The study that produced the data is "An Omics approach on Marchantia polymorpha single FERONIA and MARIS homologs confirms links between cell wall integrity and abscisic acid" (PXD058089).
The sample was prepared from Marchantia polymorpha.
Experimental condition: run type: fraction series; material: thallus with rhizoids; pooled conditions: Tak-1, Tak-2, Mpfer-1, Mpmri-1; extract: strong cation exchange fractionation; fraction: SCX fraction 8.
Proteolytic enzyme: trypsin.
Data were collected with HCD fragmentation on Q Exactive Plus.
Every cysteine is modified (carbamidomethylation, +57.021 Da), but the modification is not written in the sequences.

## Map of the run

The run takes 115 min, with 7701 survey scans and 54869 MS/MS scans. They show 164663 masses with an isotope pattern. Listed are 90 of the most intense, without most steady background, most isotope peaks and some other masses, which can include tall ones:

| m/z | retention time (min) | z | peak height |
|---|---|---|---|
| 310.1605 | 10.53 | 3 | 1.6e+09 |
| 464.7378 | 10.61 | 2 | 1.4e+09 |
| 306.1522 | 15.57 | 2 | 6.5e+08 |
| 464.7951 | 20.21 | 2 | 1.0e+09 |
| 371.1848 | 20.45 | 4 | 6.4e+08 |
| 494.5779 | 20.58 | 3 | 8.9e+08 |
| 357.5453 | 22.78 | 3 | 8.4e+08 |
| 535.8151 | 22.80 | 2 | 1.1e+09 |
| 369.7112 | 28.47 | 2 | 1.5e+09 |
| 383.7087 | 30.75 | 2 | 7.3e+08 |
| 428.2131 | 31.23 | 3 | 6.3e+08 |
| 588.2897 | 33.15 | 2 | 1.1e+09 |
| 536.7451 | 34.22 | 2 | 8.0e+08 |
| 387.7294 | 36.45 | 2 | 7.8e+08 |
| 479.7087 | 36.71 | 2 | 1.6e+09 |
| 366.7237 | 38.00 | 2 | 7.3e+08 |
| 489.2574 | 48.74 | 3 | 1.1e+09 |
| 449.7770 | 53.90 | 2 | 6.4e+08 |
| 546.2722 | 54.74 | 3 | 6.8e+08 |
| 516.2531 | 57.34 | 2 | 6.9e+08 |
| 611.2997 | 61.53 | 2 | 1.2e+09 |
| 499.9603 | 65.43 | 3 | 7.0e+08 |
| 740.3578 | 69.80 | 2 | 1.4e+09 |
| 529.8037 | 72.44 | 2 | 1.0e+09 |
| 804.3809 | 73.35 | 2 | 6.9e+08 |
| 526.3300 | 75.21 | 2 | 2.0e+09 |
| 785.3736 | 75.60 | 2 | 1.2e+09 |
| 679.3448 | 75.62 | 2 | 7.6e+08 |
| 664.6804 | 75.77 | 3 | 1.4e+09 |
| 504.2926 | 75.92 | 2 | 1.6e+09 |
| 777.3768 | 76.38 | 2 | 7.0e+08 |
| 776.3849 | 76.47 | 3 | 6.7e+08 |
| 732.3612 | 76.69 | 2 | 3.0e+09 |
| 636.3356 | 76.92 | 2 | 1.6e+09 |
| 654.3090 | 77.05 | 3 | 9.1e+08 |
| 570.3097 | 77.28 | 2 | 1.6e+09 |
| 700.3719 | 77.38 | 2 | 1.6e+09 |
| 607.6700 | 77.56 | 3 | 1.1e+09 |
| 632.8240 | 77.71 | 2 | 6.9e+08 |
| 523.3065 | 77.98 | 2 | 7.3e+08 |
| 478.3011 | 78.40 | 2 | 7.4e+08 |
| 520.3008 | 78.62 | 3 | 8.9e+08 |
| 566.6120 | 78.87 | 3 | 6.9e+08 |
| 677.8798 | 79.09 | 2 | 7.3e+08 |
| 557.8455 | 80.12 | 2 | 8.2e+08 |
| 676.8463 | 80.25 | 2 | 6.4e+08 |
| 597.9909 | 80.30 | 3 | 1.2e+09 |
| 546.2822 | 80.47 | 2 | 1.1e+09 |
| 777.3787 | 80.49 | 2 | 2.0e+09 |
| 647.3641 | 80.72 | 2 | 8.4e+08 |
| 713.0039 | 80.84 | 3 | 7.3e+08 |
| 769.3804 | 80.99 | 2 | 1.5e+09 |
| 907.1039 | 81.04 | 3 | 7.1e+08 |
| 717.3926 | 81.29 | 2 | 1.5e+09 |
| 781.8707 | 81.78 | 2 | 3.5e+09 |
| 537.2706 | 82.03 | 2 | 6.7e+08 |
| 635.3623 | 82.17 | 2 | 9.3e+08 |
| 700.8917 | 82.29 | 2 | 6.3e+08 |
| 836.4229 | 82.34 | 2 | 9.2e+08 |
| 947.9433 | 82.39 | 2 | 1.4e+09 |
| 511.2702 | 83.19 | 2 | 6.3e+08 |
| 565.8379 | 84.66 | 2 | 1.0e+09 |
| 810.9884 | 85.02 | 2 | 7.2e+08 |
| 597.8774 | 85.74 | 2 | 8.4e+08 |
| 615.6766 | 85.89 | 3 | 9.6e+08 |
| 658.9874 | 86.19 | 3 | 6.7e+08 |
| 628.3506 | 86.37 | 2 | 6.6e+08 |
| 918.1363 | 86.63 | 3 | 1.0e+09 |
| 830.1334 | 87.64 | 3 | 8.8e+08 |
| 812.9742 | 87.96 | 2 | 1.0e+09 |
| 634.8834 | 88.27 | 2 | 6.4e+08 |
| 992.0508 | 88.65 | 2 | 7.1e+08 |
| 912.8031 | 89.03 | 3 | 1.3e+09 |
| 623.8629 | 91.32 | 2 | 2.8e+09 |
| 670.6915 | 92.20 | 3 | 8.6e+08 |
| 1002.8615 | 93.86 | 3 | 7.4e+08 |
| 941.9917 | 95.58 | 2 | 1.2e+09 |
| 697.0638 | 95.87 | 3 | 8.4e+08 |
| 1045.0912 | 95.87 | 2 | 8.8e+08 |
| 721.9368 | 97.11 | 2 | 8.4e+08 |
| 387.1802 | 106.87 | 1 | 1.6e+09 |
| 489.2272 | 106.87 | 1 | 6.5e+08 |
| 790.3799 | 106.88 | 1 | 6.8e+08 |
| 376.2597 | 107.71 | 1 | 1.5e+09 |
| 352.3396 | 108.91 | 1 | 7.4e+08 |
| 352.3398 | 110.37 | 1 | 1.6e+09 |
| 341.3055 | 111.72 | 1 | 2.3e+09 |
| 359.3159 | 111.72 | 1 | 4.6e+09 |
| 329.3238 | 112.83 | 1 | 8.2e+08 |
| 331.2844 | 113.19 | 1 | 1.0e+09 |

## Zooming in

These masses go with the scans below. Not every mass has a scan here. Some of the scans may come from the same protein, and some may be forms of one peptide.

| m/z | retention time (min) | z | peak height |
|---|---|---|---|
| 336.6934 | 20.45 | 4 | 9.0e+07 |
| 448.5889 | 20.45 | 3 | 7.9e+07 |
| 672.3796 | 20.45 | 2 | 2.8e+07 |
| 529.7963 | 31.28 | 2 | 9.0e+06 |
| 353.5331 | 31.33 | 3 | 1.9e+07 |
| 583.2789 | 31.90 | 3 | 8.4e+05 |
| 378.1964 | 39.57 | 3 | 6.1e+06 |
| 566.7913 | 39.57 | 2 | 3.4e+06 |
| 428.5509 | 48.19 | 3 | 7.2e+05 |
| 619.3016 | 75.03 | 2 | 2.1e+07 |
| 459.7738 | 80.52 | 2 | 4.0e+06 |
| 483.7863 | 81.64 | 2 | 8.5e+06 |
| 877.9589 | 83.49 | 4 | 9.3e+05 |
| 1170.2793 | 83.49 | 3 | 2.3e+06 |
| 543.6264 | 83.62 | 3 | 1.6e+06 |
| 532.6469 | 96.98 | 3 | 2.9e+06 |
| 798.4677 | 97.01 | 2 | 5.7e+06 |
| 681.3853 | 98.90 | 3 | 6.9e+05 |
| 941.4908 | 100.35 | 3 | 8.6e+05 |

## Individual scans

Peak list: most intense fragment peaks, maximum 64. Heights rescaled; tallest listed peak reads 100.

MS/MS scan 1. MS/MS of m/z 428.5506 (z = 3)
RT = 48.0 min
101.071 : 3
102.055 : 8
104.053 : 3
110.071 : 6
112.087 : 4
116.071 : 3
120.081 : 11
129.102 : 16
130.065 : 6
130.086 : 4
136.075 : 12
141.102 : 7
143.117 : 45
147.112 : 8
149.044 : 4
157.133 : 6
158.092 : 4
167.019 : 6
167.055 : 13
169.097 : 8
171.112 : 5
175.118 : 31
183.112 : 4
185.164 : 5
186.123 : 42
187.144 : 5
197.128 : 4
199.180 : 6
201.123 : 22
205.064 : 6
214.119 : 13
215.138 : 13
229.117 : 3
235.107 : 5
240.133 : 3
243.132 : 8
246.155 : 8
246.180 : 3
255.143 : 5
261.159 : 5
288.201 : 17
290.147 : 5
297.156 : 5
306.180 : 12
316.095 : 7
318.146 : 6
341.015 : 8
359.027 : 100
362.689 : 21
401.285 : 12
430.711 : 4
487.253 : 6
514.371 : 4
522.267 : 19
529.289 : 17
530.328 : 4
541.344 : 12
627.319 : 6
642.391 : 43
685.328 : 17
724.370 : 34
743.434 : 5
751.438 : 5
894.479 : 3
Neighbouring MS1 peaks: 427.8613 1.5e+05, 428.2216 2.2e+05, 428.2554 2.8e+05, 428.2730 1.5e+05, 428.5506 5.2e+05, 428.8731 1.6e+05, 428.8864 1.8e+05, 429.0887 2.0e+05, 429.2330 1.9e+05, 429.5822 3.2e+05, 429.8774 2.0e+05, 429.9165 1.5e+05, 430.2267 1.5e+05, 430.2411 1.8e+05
Potential peptides:
* IEM[Oxidation]GLPSLHDR: secure, 99%
From: Nuclear pore complex protein Nup205 (AXG93_977s1120, A0A176WBF7)
Ion assignments: imm(E) (102.055), imm(M) (104.053), imm(H) (110.071), imm(R-NH3) (112.087), y1-NH3+ (158.092), y1+ (175.118), a2+ (215.138), b2+ (243.132), y2+ (290.147), y6++ (362.689), y5+ (627.319), y6+ (724.370), y8+ (894.479)

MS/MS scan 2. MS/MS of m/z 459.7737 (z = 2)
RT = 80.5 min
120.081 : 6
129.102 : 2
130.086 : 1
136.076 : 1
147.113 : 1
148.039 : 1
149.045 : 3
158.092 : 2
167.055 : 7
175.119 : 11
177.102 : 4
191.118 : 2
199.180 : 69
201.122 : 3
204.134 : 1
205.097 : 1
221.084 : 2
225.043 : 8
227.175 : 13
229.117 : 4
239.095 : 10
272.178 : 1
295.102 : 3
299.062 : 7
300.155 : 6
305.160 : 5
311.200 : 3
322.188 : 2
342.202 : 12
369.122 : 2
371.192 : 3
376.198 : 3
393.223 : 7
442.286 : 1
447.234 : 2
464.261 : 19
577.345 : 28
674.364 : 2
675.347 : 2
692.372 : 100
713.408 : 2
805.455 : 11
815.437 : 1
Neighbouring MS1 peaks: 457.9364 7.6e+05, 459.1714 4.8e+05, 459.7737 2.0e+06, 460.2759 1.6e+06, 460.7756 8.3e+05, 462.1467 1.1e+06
Potential peptides:
* LIDLAAFR: secure, 99%
From: Nuclear pore complex protein Nup205 (AXG93_977s1120, A0A176WBF7)
Ion assignments: imm(F) (120.081), y1-NH3+ (158.092), y1+ (175.119), a2+ (199.180), int(ID-CO) (201.122), b2+ (227.175), int(ID) (229.117), int(DLA) (300.155), y2-NH3+ (305.160), y2+ (322.188), b3+ (342.202), int(DLAA) (371.192), y3-NH3+ (376.198), y3+ (393.223), y4-NH3+ (447.234), y4+ (464.261), y5+ (577.345), y6-H2O+ (674.364), y6-NH3+ (675.347), y6+ (692.372), y7+ (805.455)

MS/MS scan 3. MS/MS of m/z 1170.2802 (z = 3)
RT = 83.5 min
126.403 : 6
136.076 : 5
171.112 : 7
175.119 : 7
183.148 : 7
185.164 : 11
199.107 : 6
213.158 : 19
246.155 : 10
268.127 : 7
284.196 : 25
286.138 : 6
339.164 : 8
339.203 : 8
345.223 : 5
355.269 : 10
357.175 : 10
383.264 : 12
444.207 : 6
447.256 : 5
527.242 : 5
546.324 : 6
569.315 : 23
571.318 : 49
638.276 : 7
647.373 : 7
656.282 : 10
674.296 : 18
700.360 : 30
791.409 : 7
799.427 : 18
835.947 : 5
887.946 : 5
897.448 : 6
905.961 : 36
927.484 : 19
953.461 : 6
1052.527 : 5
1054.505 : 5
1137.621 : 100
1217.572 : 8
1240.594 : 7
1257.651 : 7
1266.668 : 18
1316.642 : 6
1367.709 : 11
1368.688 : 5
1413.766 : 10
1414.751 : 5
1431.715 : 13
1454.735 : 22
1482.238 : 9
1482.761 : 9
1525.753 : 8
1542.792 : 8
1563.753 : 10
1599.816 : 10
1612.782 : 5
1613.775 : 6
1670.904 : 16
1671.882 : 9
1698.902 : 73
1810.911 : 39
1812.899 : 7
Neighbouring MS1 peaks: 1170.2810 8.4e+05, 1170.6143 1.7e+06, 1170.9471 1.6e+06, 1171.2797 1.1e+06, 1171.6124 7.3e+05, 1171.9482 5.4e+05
Potential peptides:
* LVAVYTPIREDGVEGVPTSASTEPIQVEPEVAR: secure, 99%
From: Ig-like domain-containing protein (MARPO_0023s0068, A0A2R6XCJ3)
Ion assignments: imm(Y) (136.076), int(VA) (171.112), y1+ (175.119), a2+ (185.164), int(TP) (199.107), b2+ (213.158), y2+ (246.155), int(GVE-H2O) (268.127), b3+ (284.196), int(GVE) (286.138), int(QVE-H2O) (339.164), int(PIQ) (339.203), y3+ (345.223), a4+ (355.269), int(QVE) (357.175), b4+ (383.264), int(PTSAS) (444.207), b5+ (546.324), y10++ (569.315), y5+ (571.318), b6+ (647.373), y6+ (700.360), b15-H2O++ (791.409), y7+ (799.427), y17-NH3++ (897.448), y17++ (905.961), y8+ (927.484), y10+ (1137.621), y11+ (1266.668), y12+ (1367.709), b13+ (1413.766), y27++ (1431.715), y13+ (1454.735), y28++ (1482.238), a16+ (1670.904), b16+ (1698.902), y17+ (1810.911)

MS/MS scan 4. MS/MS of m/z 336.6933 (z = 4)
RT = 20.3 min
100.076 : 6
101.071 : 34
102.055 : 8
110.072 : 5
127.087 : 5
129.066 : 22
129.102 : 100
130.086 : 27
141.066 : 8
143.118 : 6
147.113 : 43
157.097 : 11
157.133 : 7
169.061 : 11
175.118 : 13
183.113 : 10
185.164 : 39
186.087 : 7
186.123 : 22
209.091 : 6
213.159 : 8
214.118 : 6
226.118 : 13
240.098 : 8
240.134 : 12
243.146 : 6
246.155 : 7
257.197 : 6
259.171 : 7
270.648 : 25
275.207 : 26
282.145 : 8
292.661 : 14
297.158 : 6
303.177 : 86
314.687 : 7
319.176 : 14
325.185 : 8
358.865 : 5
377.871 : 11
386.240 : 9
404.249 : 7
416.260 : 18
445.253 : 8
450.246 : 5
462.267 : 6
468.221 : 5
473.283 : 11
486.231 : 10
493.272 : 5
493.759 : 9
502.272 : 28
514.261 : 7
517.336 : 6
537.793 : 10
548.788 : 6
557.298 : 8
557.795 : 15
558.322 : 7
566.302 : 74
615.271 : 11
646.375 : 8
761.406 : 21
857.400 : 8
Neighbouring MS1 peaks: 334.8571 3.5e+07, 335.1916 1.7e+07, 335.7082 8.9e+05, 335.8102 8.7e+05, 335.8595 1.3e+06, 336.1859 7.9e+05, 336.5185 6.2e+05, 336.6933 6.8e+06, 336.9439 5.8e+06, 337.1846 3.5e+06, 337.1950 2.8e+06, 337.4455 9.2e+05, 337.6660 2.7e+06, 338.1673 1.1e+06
Potential peptides:
* IVGANKDELEKK: secure, 99%
From: Thioredoxin domain-containing protein (Mp_3g04870, A0AAF6AXI0)
Ion assignments: imm(E) (102.055), y1-H2O+ (129.102), y1-NH3+ (130.086), y1+ (147.113), a2+ (185.164), b2+ (213.159), y2-H2O+ (257.197), y4++ (259.171), y2+ (275.207), y5-H2O++ (314.687), y9+++ (358.865), y10+++ (377.871), y3-H2O+ (386.240), y3+ (404.249), y7++ (445.253), y8-H2O++ (493.272), y8-NH3++ (493.759), y8++ (502.272), y4+ (517.336), y9++ (537.793), y10-H2O++ (557.298), y10-NH3++ (557.795), y10++ (566.302), y5+ (646.375), y6+ (761.406)

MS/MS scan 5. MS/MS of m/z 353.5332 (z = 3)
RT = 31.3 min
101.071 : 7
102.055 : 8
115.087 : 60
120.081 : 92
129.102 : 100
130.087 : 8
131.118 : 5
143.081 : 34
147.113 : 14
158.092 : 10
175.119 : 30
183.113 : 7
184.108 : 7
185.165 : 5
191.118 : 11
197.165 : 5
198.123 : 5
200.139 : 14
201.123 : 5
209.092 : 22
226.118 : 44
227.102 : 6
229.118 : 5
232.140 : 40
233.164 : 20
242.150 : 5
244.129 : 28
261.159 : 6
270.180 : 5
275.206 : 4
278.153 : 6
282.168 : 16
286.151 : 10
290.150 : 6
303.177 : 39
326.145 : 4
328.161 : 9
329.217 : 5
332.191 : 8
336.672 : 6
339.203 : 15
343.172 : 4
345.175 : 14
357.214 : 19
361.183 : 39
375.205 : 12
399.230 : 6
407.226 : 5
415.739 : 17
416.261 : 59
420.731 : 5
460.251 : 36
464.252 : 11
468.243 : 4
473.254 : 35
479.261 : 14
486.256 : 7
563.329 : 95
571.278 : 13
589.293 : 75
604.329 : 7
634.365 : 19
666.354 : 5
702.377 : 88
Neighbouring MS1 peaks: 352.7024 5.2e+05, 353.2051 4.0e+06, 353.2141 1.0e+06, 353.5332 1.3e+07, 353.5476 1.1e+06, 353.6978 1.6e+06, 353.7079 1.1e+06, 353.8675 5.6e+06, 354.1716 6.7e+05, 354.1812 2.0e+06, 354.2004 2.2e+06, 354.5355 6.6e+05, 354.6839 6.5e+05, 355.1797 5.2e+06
Potential peptides:
* IDKLEVEGR: secure, 99%
From: Ig-like domain-containing protein (MARPO_0023s0068, A0A2R6XCJ3)
Ion assignments: imm(E) (102.055), y1-NH3+ (158.092), y1+ (175.119), a2+ (201.123), b2+ (229.118), y2+ (232.140), a3+ (329.217), b3-H2O+ (339.203), y3-H2O+ (343.172), b3+ (357.214), y3+ (361.183), y7-NH3++ (407.226), y7++ (415.739), y4+ (460.251), y8-H2O++ (464.252), y8++ (473.254), int(DKLE) (486.256), y5-H2O+ (571.278), y5+ (589.293), y6+ (702.377)

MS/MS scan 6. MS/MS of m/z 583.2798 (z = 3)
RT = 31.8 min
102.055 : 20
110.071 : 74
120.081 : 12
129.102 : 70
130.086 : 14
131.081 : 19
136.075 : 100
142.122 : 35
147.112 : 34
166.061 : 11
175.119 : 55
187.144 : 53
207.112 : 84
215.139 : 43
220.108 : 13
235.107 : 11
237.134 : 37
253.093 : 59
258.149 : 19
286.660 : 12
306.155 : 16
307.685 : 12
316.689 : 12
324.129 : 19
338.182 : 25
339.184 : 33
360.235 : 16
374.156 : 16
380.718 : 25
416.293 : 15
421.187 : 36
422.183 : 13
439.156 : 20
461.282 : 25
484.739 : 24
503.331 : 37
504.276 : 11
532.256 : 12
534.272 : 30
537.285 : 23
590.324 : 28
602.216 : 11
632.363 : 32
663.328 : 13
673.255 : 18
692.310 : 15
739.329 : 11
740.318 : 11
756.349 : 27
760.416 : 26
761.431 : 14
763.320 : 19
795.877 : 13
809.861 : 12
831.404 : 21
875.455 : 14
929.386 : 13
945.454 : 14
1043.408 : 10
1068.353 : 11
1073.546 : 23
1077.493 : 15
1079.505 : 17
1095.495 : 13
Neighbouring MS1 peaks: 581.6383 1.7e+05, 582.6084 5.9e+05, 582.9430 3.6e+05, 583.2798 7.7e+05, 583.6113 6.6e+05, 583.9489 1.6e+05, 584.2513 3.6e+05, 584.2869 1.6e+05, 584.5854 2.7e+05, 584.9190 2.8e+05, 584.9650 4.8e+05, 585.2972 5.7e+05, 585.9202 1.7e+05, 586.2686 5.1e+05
Potential peptides:
* AYGEHDPTDGAESIRK picked at isotope +2: probable, 90%
From: Nuclear pore complex protein Nup205 (AXG93_977s1120, A0A176WBF7)
Ion assignments: imm(E) (102.055), imm(H) (110.071), y1-H2O+ (129.102), y1-NH3+ (130.086), imm(Y) (136.075), y1+ (147.112), a2+ (207.112), b2+ (235.107), y5-H2O++ (307.685), y5++ (316.689), int(GEH) (324.129), y7++ (380.718), y3+ (416.293), int(GEHD) (439.156), y4+ (503.331), y10++ (537.285), y5+ (632.363), y12++ (663.328), b6+ (673.255), y14++ (756.349), y7+ (760.416), y8+ (875.455), b10+ (1043.408), y10+ (1073.546)

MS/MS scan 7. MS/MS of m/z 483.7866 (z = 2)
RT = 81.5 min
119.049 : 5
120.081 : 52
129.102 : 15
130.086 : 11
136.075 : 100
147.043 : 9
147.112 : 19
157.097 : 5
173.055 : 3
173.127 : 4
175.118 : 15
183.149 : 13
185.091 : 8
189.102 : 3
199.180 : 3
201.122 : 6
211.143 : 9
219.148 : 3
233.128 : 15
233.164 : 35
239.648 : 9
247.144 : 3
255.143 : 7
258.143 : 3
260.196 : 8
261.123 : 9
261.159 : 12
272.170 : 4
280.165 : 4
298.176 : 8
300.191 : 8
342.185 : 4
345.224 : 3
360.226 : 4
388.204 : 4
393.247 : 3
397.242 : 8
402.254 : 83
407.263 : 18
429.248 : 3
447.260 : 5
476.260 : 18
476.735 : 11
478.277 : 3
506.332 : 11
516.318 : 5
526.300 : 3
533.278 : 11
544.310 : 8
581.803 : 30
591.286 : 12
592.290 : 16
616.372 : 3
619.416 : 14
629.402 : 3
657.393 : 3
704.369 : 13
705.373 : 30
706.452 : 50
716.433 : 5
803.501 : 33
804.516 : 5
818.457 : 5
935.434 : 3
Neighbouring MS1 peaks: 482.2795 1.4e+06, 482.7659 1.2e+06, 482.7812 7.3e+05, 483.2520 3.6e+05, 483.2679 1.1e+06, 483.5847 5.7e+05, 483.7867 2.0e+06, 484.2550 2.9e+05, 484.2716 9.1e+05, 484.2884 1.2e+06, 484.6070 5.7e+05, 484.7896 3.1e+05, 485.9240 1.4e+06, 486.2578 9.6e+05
Potential peptides:
* YPSLVFLK: secure, 99%
From: Thioredoxin domain-containing protein (Mp_3g04870, A0AAF6AXI0)
Ion assignments: imm(F) (120.081), y1-H2O+ (129.102), y1-NH3+ (130.086), imm(Y) (136.075), y1+ (147.112), int(PS-CO) (157.097), int(SL-CO) (173.127), int(PS) (185.091), int(SL) (201.122), int(VF-CO) (219.148), a2+ (233.128), int(FL-CO) (233.164), int(VF) (247.144), y2+ (260.196), b2+ (261.123), int(FL) (261.159), int(PSL-H2O) (280.165), int(PSL) (298.176), int(SLV) (300.191), int(LVF) (360.226), y7-H2O++ (393.247), int(PSLV) (397.242), y7++ (402.254), y3+ (407.263), int(SLVF) (447.260), y4+ (506.332), int(PSLVF) (544.310), y5+ (619.416), int(PSLVFL) (657.393), y6+ (706.452), y7+ (803.501)

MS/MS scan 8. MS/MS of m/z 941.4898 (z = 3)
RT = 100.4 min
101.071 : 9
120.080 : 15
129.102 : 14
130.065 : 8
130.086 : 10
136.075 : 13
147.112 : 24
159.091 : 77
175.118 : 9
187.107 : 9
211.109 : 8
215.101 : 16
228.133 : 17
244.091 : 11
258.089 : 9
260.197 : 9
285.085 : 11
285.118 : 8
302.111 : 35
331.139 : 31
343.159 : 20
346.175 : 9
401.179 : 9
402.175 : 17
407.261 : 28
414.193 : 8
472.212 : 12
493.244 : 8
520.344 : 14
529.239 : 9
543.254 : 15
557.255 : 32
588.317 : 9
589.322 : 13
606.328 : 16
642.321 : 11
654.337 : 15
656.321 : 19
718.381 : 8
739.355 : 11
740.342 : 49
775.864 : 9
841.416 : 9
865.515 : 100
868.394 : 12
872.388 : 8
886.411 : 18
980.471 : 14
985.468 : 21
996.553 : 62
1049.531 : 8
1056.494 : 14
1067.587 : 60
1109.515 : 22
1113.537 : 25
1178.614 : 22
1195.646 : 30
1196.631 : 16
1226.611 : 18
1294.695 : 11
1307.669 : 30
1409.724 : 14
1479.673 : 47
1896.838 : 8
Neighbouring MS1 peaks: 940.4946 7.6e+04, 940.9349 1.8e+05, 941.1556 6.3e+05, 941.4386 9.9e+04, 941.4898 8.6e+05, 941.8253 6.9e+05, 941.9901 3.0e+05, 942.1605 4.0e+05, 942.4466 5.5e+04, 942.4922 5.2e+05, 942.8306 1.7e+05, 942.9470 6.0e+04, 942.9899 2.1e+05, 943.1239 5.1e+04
Potential peptides:
* VDVDQVTEVAGLWDVQAMPTFIFIK picked at isotope +1: secure, 99%
From: Thioredoxin domain-containing protein (Mp_3g04870, A0AAF6AXI0)
Ion assignments: imm(Q) (101.071), imm(F) (120.080), y1-H2O+ (129.102), y1-NH3+ (130.086), y1+ (147.112), imm(W) (159.091), a2+ (187.107), b2+ (215.101), int(QV) (228.133), int(DQ) (244.091), y2+ (260.197), int(WD) (302.111), int(QAM) (331.139), int(VDQ) (343.159), int(PTF) (346.175), int(WDV) (401.179), y3+ (407.261), int(DVQA) (414.193), y4+ (520.344), int(WDVQ) (529.239), b5+ (557.255), y10-H2O++ (589.322), int(PTFIF) (606.328), b6+ (656.321), b7-H2O+ (739.355), b7-NH3+ (740.342), y7+ (865.515), b8-H2O+ (868.394), b8+ (886.411), b9+ (985.468), y8+ (996.553), y9+ (1067.587), b11+ (1113.537), y10-NH3+ (1178.614), y10+ (1195.646), b12+ (1226.611), y11+ (1294.695), y12+ (1409.724)

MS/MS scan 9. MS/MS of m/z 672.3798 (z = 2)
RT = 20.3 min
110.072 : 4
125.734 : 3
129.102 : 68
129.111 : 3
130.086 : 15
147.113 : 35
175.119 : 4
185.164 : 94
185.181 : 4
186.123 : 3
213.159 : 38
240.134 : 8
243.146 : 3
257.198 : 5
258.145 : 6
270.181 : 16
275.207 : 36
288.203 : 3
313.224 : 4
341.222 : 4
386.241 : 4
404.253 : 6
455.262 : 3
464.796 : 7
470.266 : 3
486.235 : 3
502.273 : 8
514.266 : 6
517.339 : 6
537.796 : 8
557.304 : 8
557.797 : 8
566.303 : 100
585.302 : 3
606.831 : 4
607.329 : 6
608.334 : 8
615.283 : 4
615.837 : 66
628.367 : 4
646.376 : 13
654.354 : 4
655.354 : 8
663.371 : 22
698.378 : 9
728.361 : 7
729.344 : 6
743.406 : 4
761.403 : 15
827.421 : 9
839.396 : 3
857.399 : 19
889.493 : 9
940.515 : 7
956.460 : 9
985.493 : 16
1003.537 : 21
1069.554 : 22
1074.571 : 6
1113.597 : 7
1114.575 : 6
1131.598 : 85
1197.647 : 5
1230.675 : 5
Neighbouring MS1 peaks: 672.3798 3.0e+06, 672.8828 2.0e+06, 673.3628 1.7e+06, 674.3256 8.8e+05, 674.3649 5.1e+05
Same neutral mass as scan 4, at another charge and at about the same time. Recurring here: that scan's y2+, y3+, y4+, y5+, y6+, y8++, y9++ and y10++.
Potential peptides:
* IVGANKDELEKK: secure, 99%
From: Thioredoxin domain-containing protein (Mp_3g04870, A0AAF6AXI0)
Ion assignments: y1-H2O+ (129.102), y1-NH3+ (130.086), y1+ (147.113), a2+ (185.164), b2+ (213.159), int(EK-H2O) (240.134), int(NK) (243.146), y2-H2O+ (257.198), int(EK) (258.145), b3+ (270.181), y2+ (275.207), a4+ (313.224), b4+ (341.222), y3-H2O+ (386.241), y3+ (404.253), b5+ (455.262), y8++ (502.273), y4+ (517.339), y9++ (537.796), y10-H2O++ (557.304), y10-NH3++ (557.797), y10++ (566.303), y11-H2O++ (606.831), y11-NH3++ (607.329), y11++ (615.837), y5-H2O+ (628.367), y5+ (646.376), precursor-H2O++ (663.371), b7+ (698.378), y6-H2O+ (743.406), y6+ (761.403), b8+ (827.421), y7+ (889.493), b9+ (940.515), y8+ (1003.537), b10+ (1069.554), y9+ (1074.571), y10-H2O+ (1113.597), y10-NH3+ (1114.575), y10+ (1131.598), b11+ (1197.647), y11+ (1230.675)

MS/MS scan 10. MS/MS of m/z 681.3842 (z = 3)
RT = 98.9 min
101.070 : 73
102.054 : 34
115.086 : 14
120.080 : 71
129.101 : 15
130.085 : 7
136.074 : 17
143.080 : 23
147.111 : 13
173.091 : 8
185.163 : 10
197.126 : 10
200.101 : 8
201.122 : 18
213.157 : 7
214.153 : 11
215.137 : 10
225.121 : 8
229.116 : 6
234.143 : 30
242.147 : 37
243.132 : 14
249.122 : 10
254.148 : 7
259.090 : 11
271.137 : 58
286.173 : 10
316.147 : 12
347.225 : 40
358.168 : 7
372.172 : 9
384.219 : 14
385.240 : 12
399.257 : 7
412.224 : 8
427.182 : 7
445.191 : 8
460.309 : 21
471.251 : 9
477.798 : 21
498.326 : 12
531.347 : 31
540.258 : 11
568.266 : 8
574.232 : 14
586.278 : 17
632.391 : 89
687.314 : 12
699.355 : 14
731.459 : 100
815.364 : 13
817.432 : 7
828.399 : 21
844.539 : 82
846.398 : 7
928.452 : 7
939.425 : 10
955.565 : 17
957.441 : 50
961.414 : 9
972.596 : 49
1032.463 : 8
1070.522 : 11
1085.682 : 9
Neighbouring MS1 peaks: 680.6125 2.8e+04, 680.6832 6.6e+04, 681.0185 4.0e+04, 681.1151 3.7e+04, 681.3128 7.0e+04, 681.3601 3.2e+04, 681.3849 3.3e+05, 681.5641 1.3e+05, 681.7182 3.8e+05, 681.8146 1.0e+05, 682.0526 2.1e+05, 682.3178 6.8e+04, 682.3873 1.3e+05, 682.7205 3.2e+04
Potential peptides:
* AAQLSDLEEIQLVTAILSK: secure, 99%
From: Nuclear pore complex protein Nup205 (AXG93_977s1120, A0A176WBF7)
Ion assignments: imm(Q) (101.070), imm(E) (102.054), a2+ (115.086), y1-H2O+ (129.101), y1-NH3+ (130.085), b2+ (143.080), y1+ (147.111), int(TA) (173.091), int(LV-CO) (185.163), int(AQ) (200.101), int(LS) (201.122), int(LV) (213.157), int(QL-CO) (214.153), int(LE-CO) (215.137), int(LE-H2O) (225.121), int(DL) (229.116), y2+ (234.143), int(QL) (242.147), int(LE) (243.132), int(EE) (259.090), b3+ (271.137), int(TAI) (286.173), int(LSD) (316.147), y3+ (347.225), int(LEE) (372.172), b4+ (384.219), int(LVTA) (385.240), int(TAIL) (399.257), int(SDLE) (445.191), y4+ (460.309), b5+ (471.251), y9-H2O++ (477.798), y5+ (531.347), b6-H2O+ (568.266), b6+ (586.278), y6+ (632.391), b7+ (699.355), y7+ (731.459), b8+ (828.399), y8+ (844.539), b9-H2O+ (939.425), y9-NH3+ (955.565), b9+ (957.441), y9+ (972.596), b10+ (1070.522), y10+ (1085.682)

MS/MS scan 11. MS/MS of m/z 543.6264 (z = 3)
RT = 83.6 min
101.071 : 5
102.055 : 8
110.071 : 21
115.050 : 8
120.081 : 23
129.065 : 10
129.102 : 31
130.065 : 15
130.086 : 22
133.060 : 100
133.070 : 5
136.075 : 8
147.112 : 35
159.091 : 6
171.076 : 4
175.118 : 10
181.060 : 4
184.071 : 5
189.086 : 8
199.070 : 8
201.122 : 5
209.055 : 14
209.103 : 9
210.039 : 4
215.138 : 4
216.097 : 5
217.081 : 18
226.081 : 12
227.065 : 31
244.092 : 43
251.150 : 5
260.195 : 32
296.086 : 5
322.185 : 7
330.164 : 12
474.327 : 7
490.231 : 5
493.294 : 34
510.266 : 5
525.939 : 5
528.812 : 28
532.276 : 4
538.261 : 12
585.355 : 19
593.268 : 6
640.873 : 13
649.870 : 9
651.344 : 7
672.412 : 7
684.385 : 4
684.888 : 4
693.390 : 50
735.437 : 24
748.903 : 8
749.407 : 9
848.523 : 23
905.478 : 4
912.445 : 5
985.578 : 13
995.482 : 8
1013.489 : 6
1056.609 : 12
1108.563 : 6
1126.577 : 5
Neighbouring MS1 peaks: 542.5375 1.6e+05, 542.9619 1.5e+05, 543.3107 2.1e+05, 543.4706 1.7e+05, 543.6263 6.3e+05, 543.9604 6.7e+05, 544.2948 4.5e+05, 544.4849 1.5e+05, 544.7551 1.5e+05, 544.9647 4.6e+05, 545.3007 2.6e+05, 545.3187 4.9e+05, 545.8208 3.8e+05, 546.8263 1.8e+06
Potential peptides:
* DQSELAHINFTILK: secure, 99%
From: Nuclear pore complex protein Nup205 (AXG93_977s1120, A0A176WBF7)
Ion assignments: imm(Q) (101.071), imm(E) (102.055), imm(H) (110.071), imm(F) (120.081), y1-H2O+ (129.102), y1-NH3+ (130.086), y1+ (147.112), int(SE-CO) (189.086), int(SE-H2O) (199.070), int(AH) (209.103), int(TI) (215.138), a2+ (216.097), int(SE) (217.081), b2-H2O+ (226.081), b2-NH3+ (227.065), b2+ (244.092), int(HI) (251.150), y2+ (260.195), int(LAH) (322.185), int(SEL) (330.164), y4+ (474.327), y8++ (493.294), y9++ (528.812), y10++ (585.355), y11-H2O++ (640.873), y11++ (649.870), y12-H2O++ (684.385), y12-H2O++ isotope (684.888), y12++ (693.390), y6+ (735.437), y13-NH3++ (748.903), y13-NH3++ isotope (749.407), y7+ (848.523), y8+ (985.578), y9+ (1056.609)

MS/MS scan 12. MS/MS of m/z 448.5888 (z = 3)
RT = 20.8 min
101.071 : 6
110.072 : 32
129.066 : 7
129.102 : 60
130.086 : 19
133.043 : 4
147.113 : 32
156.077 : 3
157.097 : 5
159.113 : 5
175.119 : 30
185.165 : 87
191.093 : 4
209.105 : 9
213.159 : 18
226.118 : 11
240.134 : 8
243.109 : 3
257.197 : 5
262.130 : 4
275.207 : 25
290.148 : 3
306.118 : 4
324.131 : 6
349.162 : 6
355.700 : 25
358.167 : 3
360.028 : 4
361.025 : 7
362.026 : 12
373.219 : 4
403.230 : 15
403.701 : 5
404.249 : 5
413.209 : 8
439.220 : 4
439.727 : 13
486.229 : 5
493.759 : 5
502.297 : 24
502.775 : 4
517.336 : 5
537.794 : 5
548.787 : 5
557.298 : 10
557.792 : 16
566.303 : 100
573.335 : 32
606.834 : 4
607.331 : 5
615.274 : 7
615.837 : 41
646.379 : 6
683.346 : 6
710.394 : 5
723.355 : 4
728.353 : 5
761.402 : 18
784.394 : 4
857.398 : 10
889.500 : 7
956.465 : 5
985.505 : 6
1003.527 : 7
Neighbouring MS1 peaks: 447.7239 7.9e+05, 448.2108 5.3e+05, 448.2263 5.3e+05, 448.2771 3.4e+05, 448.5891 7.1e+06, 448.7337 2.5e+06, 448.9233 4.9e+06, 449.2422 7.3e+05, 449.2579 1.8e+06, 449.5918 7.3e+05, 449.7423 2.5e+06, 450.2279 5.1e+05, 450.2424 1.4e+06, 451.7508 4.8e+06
The same neutral mass as scan 4, at another charge and at about the same time. Recurring here: that scan's y1+, y2+, y3+, y4+, y5+, y6+, y9++ and y10++.
Potential peptides:
* IVGANKDELEKK: secure, 99%
From: Thioredoxin domain-containing protein (Mp_3g04870, A0AAF6AXI0)
Ion assignments: int(GA-CO) (101.071), int(GA) (129.066), y1-H2O+ (129.102), y1-NH3+ (130.086), y1+ (147.113), int(VG) (157.097), a2+ (185.165), b2+ (213.159), int(GAN) (243.109), y2-H2O+ (257.197), y2+ (275.207), y3+ (404.249), y8-NH3++ (493.759), y4+ (517.336), y9++ (537.794), y10-H2O++ (557.298), y10-NH3++ (557.792), y10++ (566.303), y11-H2O++ (606.834), y11-H2O++ isotope (607.331), y11++ (615.837), y5+ (646.379), y6+ (761.402), y7+ (889.500)

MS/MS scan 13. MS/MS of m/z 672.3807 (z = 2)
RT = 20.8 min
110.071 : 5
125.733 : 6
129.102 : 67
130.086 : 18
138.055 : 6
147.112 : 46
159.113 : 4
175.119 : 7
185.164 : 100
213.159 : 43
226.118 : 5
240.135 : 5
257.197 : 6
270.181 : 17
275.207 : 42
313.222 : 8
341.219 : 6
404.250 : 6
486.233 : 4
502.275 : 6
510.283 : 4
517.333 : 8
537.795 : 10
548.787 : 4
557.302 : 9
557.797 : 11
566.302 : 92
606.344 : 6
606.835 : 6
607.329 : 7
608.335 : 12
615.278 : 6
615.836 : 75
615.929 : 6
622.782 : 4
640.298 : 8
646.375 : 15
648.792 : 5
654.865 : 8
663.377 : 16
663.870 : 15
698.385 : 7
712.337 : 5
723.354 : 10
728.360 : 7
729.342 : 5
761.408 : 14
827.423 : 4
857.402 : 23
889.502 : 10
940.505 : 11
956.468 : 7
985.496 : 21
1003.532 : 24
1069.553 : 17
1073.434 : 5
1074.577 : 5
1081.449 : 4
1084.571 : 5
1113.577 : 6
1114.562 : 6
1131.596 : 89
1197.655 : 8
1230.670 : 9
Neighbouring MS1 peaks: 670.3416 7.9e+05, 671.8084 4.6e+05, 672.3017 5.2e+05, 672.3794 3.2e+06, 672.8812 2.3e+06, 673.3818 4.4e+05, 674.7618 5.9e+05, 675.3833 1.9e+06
The same precursor as scan 9. The peaks in common include scan 9's y8+, y8++, y9+, y9++, y10+, y10++, y11+ and y11++.
Potential peptides:
* IVGANKDELEKK: secure, 99%
From: Thioredoxin domain-containing protein (Mp_3g04870, A0AAF6AXI0)
Ion assignments: y1-H2O+ (129.102), y1-NH3+ (130.086), y1+ (147.112), a2+ (185.164), b2+ (213.159), y2-H2O+ (257.197), b3+ (270.181), y2+ (275.207), a4+ (313.222), b4+ (341.219), y3+ (404.250), y8++ (502.275), y4+ (517.333), y9++ (537.795), y10-H2O++ (557.302), y10-NH3++ (557.797), y10++ (566.302), y11-H2O++ (606.835), y11-NH3++ (607.329), y11++ (615.836), y5+ (646.375), precursor-H2O++ (663.377), precursor-NH3++ (663.870), b7+ (698.385), y6+ (761.408), b8+ (827.423), y7+ (889.502), b9+ (940.505), y8+ (1003.532), b10+ (1069.553), y9+ (1074.577), y10-H2O+ (1113.577), y10-NH3+ (1114.562), y10+ (1131.596), b11+ (1197.655), y11+ (1230.670)

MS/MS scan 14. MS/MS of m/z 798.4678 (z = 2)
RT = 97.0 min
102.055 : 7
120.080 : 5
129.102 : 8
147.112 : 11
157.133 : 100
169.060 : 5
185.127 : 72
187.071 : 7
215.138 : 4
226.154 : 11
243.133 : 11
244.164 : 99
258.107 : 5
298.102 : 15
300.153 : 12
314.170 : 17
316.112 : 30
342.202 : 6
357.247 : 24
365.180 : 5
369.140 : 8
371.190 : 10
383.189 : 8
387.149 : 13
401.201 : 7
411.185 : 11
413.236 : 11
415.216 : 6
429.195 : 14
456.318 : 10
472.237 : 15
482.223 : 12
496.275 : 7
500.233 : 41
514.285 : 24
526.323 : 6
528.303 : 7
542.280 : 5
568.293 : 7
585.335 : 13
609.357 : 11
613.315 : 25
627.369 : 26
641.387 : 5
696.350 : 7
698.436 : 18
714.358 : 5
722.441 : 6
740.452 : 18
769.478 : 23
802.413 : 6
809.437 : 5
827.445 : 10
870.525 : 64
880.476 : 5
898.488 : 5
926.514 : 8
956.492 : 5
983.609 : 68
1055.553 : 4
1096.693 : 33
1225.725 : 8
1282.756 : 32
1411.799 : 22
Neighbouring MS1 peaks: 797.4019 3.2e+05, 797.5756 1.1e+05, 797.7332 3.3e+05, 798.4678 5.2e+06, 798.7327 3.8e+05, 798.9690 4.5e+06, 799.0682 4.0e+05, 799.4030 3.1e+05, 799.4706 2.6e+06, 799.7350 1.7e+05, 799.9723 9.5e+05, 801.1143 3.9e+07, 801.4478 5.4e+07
Potential peptides:
* AIEGEILTALEVIPK: secure, 99%
From: Ig-like domain-containing protein (MARPO_0023s0068, A0A2R6XCJ3)
Ion assignments: imm(E) (102.055), y1-H2O+ (129.102), y1+ (147.112), a2+ (157.133), int(EG-H2O) (169.060), b2+ (185.127), int(EG) (187.071), int(LT) (215.138), y2-H2O+ (226.154), int(IE) (243.133), y2+ (244.164), int(EGE-H2O) (298.102), int(IEG) (300.153), b3+ (314.170), int(EGE) (316.112), int(LEV) (342.202), y3+ (357.247), b4+ (371.190), int(GEIL) (413.236), int(TALE) (415.216), int(IEGE) (429.195), y4+ (456.318), a5+ (472.237), b5-H2O+ (482.223), b5+ (500.233), b6+ (613.315), y6+ (698.436), y7+ (769.478), b8-H2O+ (809.437), b8+ (827.445), y8+ (870.525), b9-H2O+ (880.476), b9+ (898.488), y9+ (983.609), y10+ (1096.693), y11+ (1225.725), y12+ (1282.756), y13+ (1411.799)

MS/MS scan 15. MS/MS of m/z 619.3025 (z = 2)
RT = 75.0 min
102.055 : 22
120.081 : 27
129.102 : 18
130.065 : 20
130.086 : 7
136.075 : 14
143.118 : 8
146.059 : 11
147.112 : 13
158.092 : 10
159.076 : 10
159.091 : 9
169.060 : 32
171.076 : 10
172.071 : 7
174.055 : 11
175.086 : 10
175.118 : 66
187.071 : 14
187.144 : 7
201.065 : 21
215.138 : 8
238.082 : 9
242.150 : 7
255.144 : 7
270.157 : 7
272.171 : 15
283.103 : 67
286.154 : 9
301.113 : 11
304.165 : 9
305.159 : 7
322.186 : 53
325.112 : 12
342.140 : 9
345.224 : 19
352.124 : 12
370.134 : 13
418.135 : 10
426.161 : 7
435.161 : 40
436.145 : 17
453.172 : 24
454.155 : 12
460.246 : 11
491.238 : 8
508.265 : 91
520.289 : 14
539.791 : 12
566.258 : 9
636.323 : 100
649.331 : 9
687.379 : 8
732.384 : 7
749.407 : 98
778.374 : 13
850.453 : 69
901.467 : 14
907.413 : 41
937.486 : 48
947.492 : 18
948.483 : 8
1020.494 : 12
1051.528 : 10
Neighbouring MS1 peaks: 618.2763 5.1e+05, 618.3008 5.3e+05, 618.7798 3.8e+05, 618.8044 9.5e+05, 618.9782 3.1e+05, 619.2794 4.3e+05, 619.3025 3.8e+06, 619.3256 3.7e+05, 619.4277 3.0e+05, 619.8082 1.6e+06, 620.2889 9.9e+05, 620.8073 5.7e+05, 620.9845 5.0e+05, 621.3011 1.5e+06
Potential peptides:
* EGNSTLQWFR: secure, 99%
From: Ig-like domain-containing protein (MARPO_0023s0068, A0A2R6XCJ3)
Ion assignments: a1+ (102.055), imm(F) (120.081), y1-NH3+ (158.092), a2+ (159.076), imm(W) (159.091), b2-H2O+ (169.060), int(GN) (172.071), y1+ (175.118), b2+ (187.071), int(TL-CO) (187.144), int(TL) (215.138), int(LQ) (242.150), b3-H2O+ (283.103), b3+ (301.113), y2-NH3+ (305.159), y2+ (322.186), b4-H2O+ (370.134), y7-H2O++ (460.246), y3-NH3+ (491.238), y3+ (508.265), y4+ (636.323), y5-NH3+ (732.384), y5+ (749.407), y6+ (850.453), y7+ (937.486), y8+ (1051.528)

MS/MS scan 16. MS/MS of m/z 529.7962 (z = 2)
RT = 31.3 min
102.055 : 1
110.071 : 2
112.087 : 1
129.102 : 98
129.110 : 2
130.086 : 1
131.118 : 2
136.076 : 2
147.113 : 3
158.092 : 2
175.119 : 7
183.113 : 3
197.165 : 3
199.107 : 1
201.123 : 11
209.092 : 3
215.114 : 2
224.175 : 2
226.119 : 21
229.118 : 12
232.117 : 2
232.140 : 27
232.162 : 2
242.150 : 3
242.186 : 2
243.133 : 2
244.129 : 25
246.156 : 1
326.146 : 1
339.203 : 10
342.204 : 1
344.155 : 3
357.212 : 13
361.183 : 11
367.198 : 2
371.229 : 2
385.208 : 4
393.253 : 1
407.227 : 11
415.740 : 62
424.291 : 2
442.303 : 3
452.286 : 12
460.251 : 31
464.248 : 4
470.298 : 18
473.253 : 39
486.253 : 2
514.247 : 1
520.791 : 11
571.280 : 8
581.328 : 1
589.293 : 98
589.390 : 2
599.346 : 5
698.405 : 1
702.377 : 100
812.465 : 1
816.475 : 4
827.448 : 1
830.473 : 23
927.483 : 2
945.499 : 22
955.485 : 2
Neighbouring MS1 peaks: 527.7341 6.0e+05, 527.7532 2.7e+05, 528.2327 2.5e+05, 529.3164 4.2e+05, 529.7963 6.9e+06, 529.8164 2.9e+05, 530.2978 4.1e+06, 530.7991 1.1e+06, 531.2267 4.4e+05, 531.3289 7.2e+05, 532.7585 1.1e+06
The same neutral mass as scan 5, at another charge and at about the same time. Shared peaks include that scan's y1+, y2+, y3+, y4+, y5+, y6+, y7++ and y8++.
Potential peptides:
* IDKLEVEGR: secure, 99%
From: Ig-like domain-containing protein (MARPO_0023s0068, A0A2R6XCJ3)
Ion assignments: imm(E) (102.055), imm(R-NH3) (112.087), y1-NH3+ (158.092), y1+ (175.119), a2+ (201.123), y2-NH3+ (215.114), b2+ (229.118), y2+ (232.140), int(KL) (242.186), int(LE) (243.133), int(DK) (244.129), b3-H2O+ (339.203), int(LEV) (342.204), y3-NH3+ (344.155), b3+ (357.212), y3+ (361.183), int(KLE) (371.229), y7-NH3++ (407.227), y7++ (415.740), a4+ (442.303), b4-H2O+ (452.286), y4+ (460.251), y8-H2O++ (464.248), b4+ (470.298), y8++ (473.253), int(DKLE) (486.253), precursor-H2O++ (520.791), y5-H2O+ (571.280), b5-H2O+ (581.328), y5+ (589.293), b6+ (698.405), y6+ (702.377), y7-H2O+ (812.465), b7+ (827.448), y7+ (830.473), y8-H2O+ (927.483), y8+ (945.499)

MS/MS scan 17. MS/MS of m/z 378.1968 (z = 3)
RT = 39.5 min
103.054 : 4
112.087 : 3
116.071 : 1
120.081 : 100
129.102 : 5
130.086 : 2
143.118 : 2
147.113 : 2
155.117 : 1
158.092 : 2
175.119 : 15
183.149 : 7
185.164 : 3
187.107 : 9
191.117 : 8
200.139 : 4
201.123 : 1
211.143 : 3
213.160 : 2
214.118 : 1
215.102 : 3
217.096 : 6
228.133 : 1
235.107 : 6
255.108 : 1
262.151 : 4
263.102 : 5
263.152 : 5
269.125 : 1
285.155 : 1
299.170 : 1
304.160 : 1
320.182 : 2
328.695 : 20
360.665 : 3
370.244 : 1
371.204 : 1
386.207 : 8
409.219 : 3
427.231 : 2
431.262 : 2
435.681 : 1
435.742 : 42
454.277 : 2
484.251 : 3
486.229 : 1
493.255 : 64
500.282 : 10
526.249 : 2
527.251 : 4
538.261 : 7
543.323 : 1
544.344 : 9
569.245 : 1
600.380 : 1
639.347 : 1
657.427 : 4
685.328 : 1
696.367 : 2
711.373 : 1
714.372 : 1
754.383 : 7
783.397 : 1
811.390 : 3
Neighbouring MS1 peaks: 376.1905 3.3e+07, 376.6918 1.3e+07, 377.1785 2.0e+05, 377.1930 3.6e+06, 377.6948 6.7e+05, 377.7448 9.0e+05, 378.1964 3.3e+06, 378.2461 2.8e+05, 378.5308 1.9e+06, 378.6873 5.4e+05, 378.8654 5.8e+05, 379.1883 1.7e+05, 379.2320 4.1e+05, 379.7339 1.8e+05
Potential peptides:
* FDVDRPVER: secure, 99%
From: Nuclear pore complex protein Nup205 (AXG93_977s1120, A0A176WBF7)
Ion assignments: imm(R-NH3) (112.087), imm(F) (120.081), y1-NH3+ (158.092), y1+ (175.119), int(DV-CO) (187.107), int(DV) (215.102), a2+ (235.107), b2+ (263.102), y2+ (304.160), y5-NH3++ (320.182), y5++ (328.695), int(VDR) (371.204), y6++ (386.207), y7-NH3++ (427.231), y7++ (435.742), y8-H2O++ (484.251), int(DVDR) (486.229), y8++ (493.255), y4+ (500.282), y6-NH3+ (754.383)

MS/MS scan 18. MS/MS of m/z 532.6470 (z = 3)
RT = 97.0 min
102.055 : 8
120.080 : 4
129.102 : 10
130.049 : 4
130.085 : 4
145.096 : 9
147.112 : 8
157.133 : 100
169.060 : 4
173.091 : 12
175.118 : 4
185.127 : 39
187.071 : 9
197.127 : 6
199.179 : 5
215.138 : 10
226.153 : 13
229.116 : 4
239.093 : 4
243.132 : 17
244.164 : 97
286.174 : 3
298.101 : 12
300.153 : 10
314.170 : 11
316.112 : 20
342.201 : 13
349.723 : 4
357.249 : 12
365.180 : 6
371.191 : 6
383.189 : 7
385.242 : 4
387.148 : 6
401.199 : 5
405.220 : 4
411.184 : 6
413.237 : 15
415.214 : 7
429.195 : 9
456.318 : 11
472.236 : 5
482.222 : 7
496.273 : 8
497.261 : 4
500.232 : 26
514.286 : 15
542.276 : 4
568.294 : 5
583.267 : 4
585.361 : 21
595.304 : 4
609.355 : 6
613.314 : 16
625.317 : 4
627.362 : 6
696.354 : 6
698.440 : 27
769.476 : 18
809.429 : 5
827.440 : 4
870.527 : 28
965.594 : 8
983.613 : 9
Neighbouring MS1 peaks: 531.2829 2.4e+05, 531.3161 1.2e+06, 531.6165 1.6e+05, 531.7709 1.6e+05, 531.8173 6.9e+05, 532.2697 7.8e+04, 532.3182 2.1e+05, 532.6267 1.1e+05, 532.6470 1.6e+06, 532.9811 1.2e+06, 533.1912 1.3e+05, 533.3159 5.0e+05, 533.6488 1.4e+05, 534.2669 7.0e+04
Same neutral mass as scan 14, in a different charge state and at about the same time. Shared peaks include scan 14's y1+, y2+, y3+, y4+, y6+, y7+, y8+ and y9+.
Potential peptides:
* AIEGEILTALEVIPK: secure, 99%
From: Ig-like domain-containing protein (MARPO_0023s0068, A0A2R6XCJ3)
Ion assignments: imm(E) (102.055), y1-H2O+ (129.102), y1-NH3+ (130.085), int(TA-CO) (145.096), y1+ (147.112), a2+ (157.133), int(EG-H2O) (169.060), int(TA) (173.091), b2+ (185.127), int(EG) (187.071), int(LT-H2O) (197.127), int(LT) (215.138), y2-H2O+ (226.153), int(EV) (229.116), int(IE) (243.132), y2+ (244.164), a3+ (286.174), int(EGE-H2O) (298.101), int(IEG) (300.153), b3+ (314.170), int(EGE) (316.112), int(LEV) (342.201), y6++ (349.723), y3+ (357.249), b4+ (371.191), y7++ (385.242), int(GEIL) (413.237), int(TALE) (415.214), int(IEGE) (429.195), y4+ (456.318), a5+ (472.236), b5-H2O+ (482.222), b5+ (500.232), y5+ (585.361), b6-H2O+ (595.304), b6+ (613.314), y6+ (698.440), y7+ (769.476), b8-H2O+ (809.429), b8+ (827.440), y8+ (870.527), y9-H2O+ (965.594), y9+ (983.613)

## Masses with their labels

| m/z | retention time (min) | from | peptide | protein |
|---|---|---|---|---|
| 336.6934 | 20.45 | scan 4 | IVGANKDELEKK | Thioredoxin domain-containing protein (A0AAF6AXI0) |
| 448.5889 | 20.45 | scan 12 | IVGANKDELEKK | Thioredoxin domain-containing protein (A0AAF6AXI0) |
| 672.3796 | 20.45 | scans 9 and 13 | IVGANKDELEKK | Thioredoxin domain-containing protein (A0AAF6AXI0) |
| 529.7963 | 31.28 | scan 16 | IDKLEVEGR | Ig-like domain-containing protein (A0A2R6XCJ3) |
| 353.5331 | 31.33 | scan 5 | IDKLEVEGR | Ig-like domain-containing protein (A0A2R6XCJ3) |
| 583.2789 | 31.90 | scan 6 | AYGEHDPTDGAESIRK picked at isotope +2 | Nuclear pore complex protein Nup205 (A0A176WBF7) |
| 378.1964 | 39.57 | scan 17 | FDVDRPVER | Nuclear pore complex protein Nup205 (A0A176WBF7) |
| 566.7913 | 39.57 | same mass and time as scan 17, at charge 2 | FDVDRPVER | Nuclear pore complex protein Nup205 (A0A176WBF7) |
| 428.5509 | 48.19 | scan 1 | IEM[Oxidation]GLPSLHDR | Nuclear pore complex protein Nup205 (A0A176WBF7) |
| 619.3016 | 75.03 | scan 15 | EGNSTLQWFR | Ig-like domain-containing protein (A0A2R6XCJ3) |
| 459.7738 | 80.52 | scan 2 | LIDLAAFR | Nuclear pore complex protein Nup205 (A0A176WBF7) |
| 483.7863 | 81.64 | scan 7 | YPSLVFLK | Thioredoxin domain-containing protein (A0AAF6AXI0) |
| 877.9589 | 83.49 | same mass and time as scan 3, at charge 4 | LVAVYTPIREDGVEGVPTSASTEPIQVEPEVAR | Ig-like domain-containing protein (A0A2R6XCJ3) |
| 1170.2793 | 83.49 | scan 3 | LVAVYTPIREDGVEGVPTSASTEPIQVEPEVAR | Ig-like domain-containing protein (A0A2R6XCJ3) |
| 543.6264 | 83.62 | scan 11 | DQSELAHINFTILK | Nuclear pore complex protein Nup205 (A0A176WBF7) |
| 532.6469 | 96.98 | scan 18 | AIEGEILTALEVIPK | Ig-like domain-containing protein (A0A2R6XCJ3) |
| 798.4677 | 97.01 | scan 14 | AIEGEILTALEVIPK | Ig-like domain-containing protein (A0A2R6XCJ3) |
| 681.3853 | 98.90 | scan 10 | AAQLSDLEEIQLVTAILSK | Nuclear pore complex protein Nup205 (A0A176WBF7) |
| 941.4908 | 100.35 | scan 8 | VDVDQVTEVAGLWDVQAMPTFIFIK picked at isotope +1 | Thioredoxin domain-containing protein (A0AAF6AXI0) |

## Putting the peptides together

- Scans 1, 2, 6, 10, 11 and 17: 6 peptides of Nuclear pore complex protein Nup205 (AXG93_977s1120, A0A176WBF7). These scans cover residues 941-949, 1162-1169, 1386-1399, 1532-1542, 1599-1617 and 1768-1783 of its 1899 residues.
- Scans 3, 5, 14, 15, 16 and 18: 4 peptides of Ig-like domain-containing protein (MARPO_0023s0068, A0A2R6XCJ3). These scans cover residues 1561-1575, 1660-1668, 1686-1695 and 1725-1757 of its 1885 residues.
- Scans 4, 7, 8, 9, 12 and 13: 3 peptides of Thioredoxin domain-containing protein (Mp_3g04870, A0AAF6AXI0). These scans cover residues 84-116 and 124-135 of its 144 residues.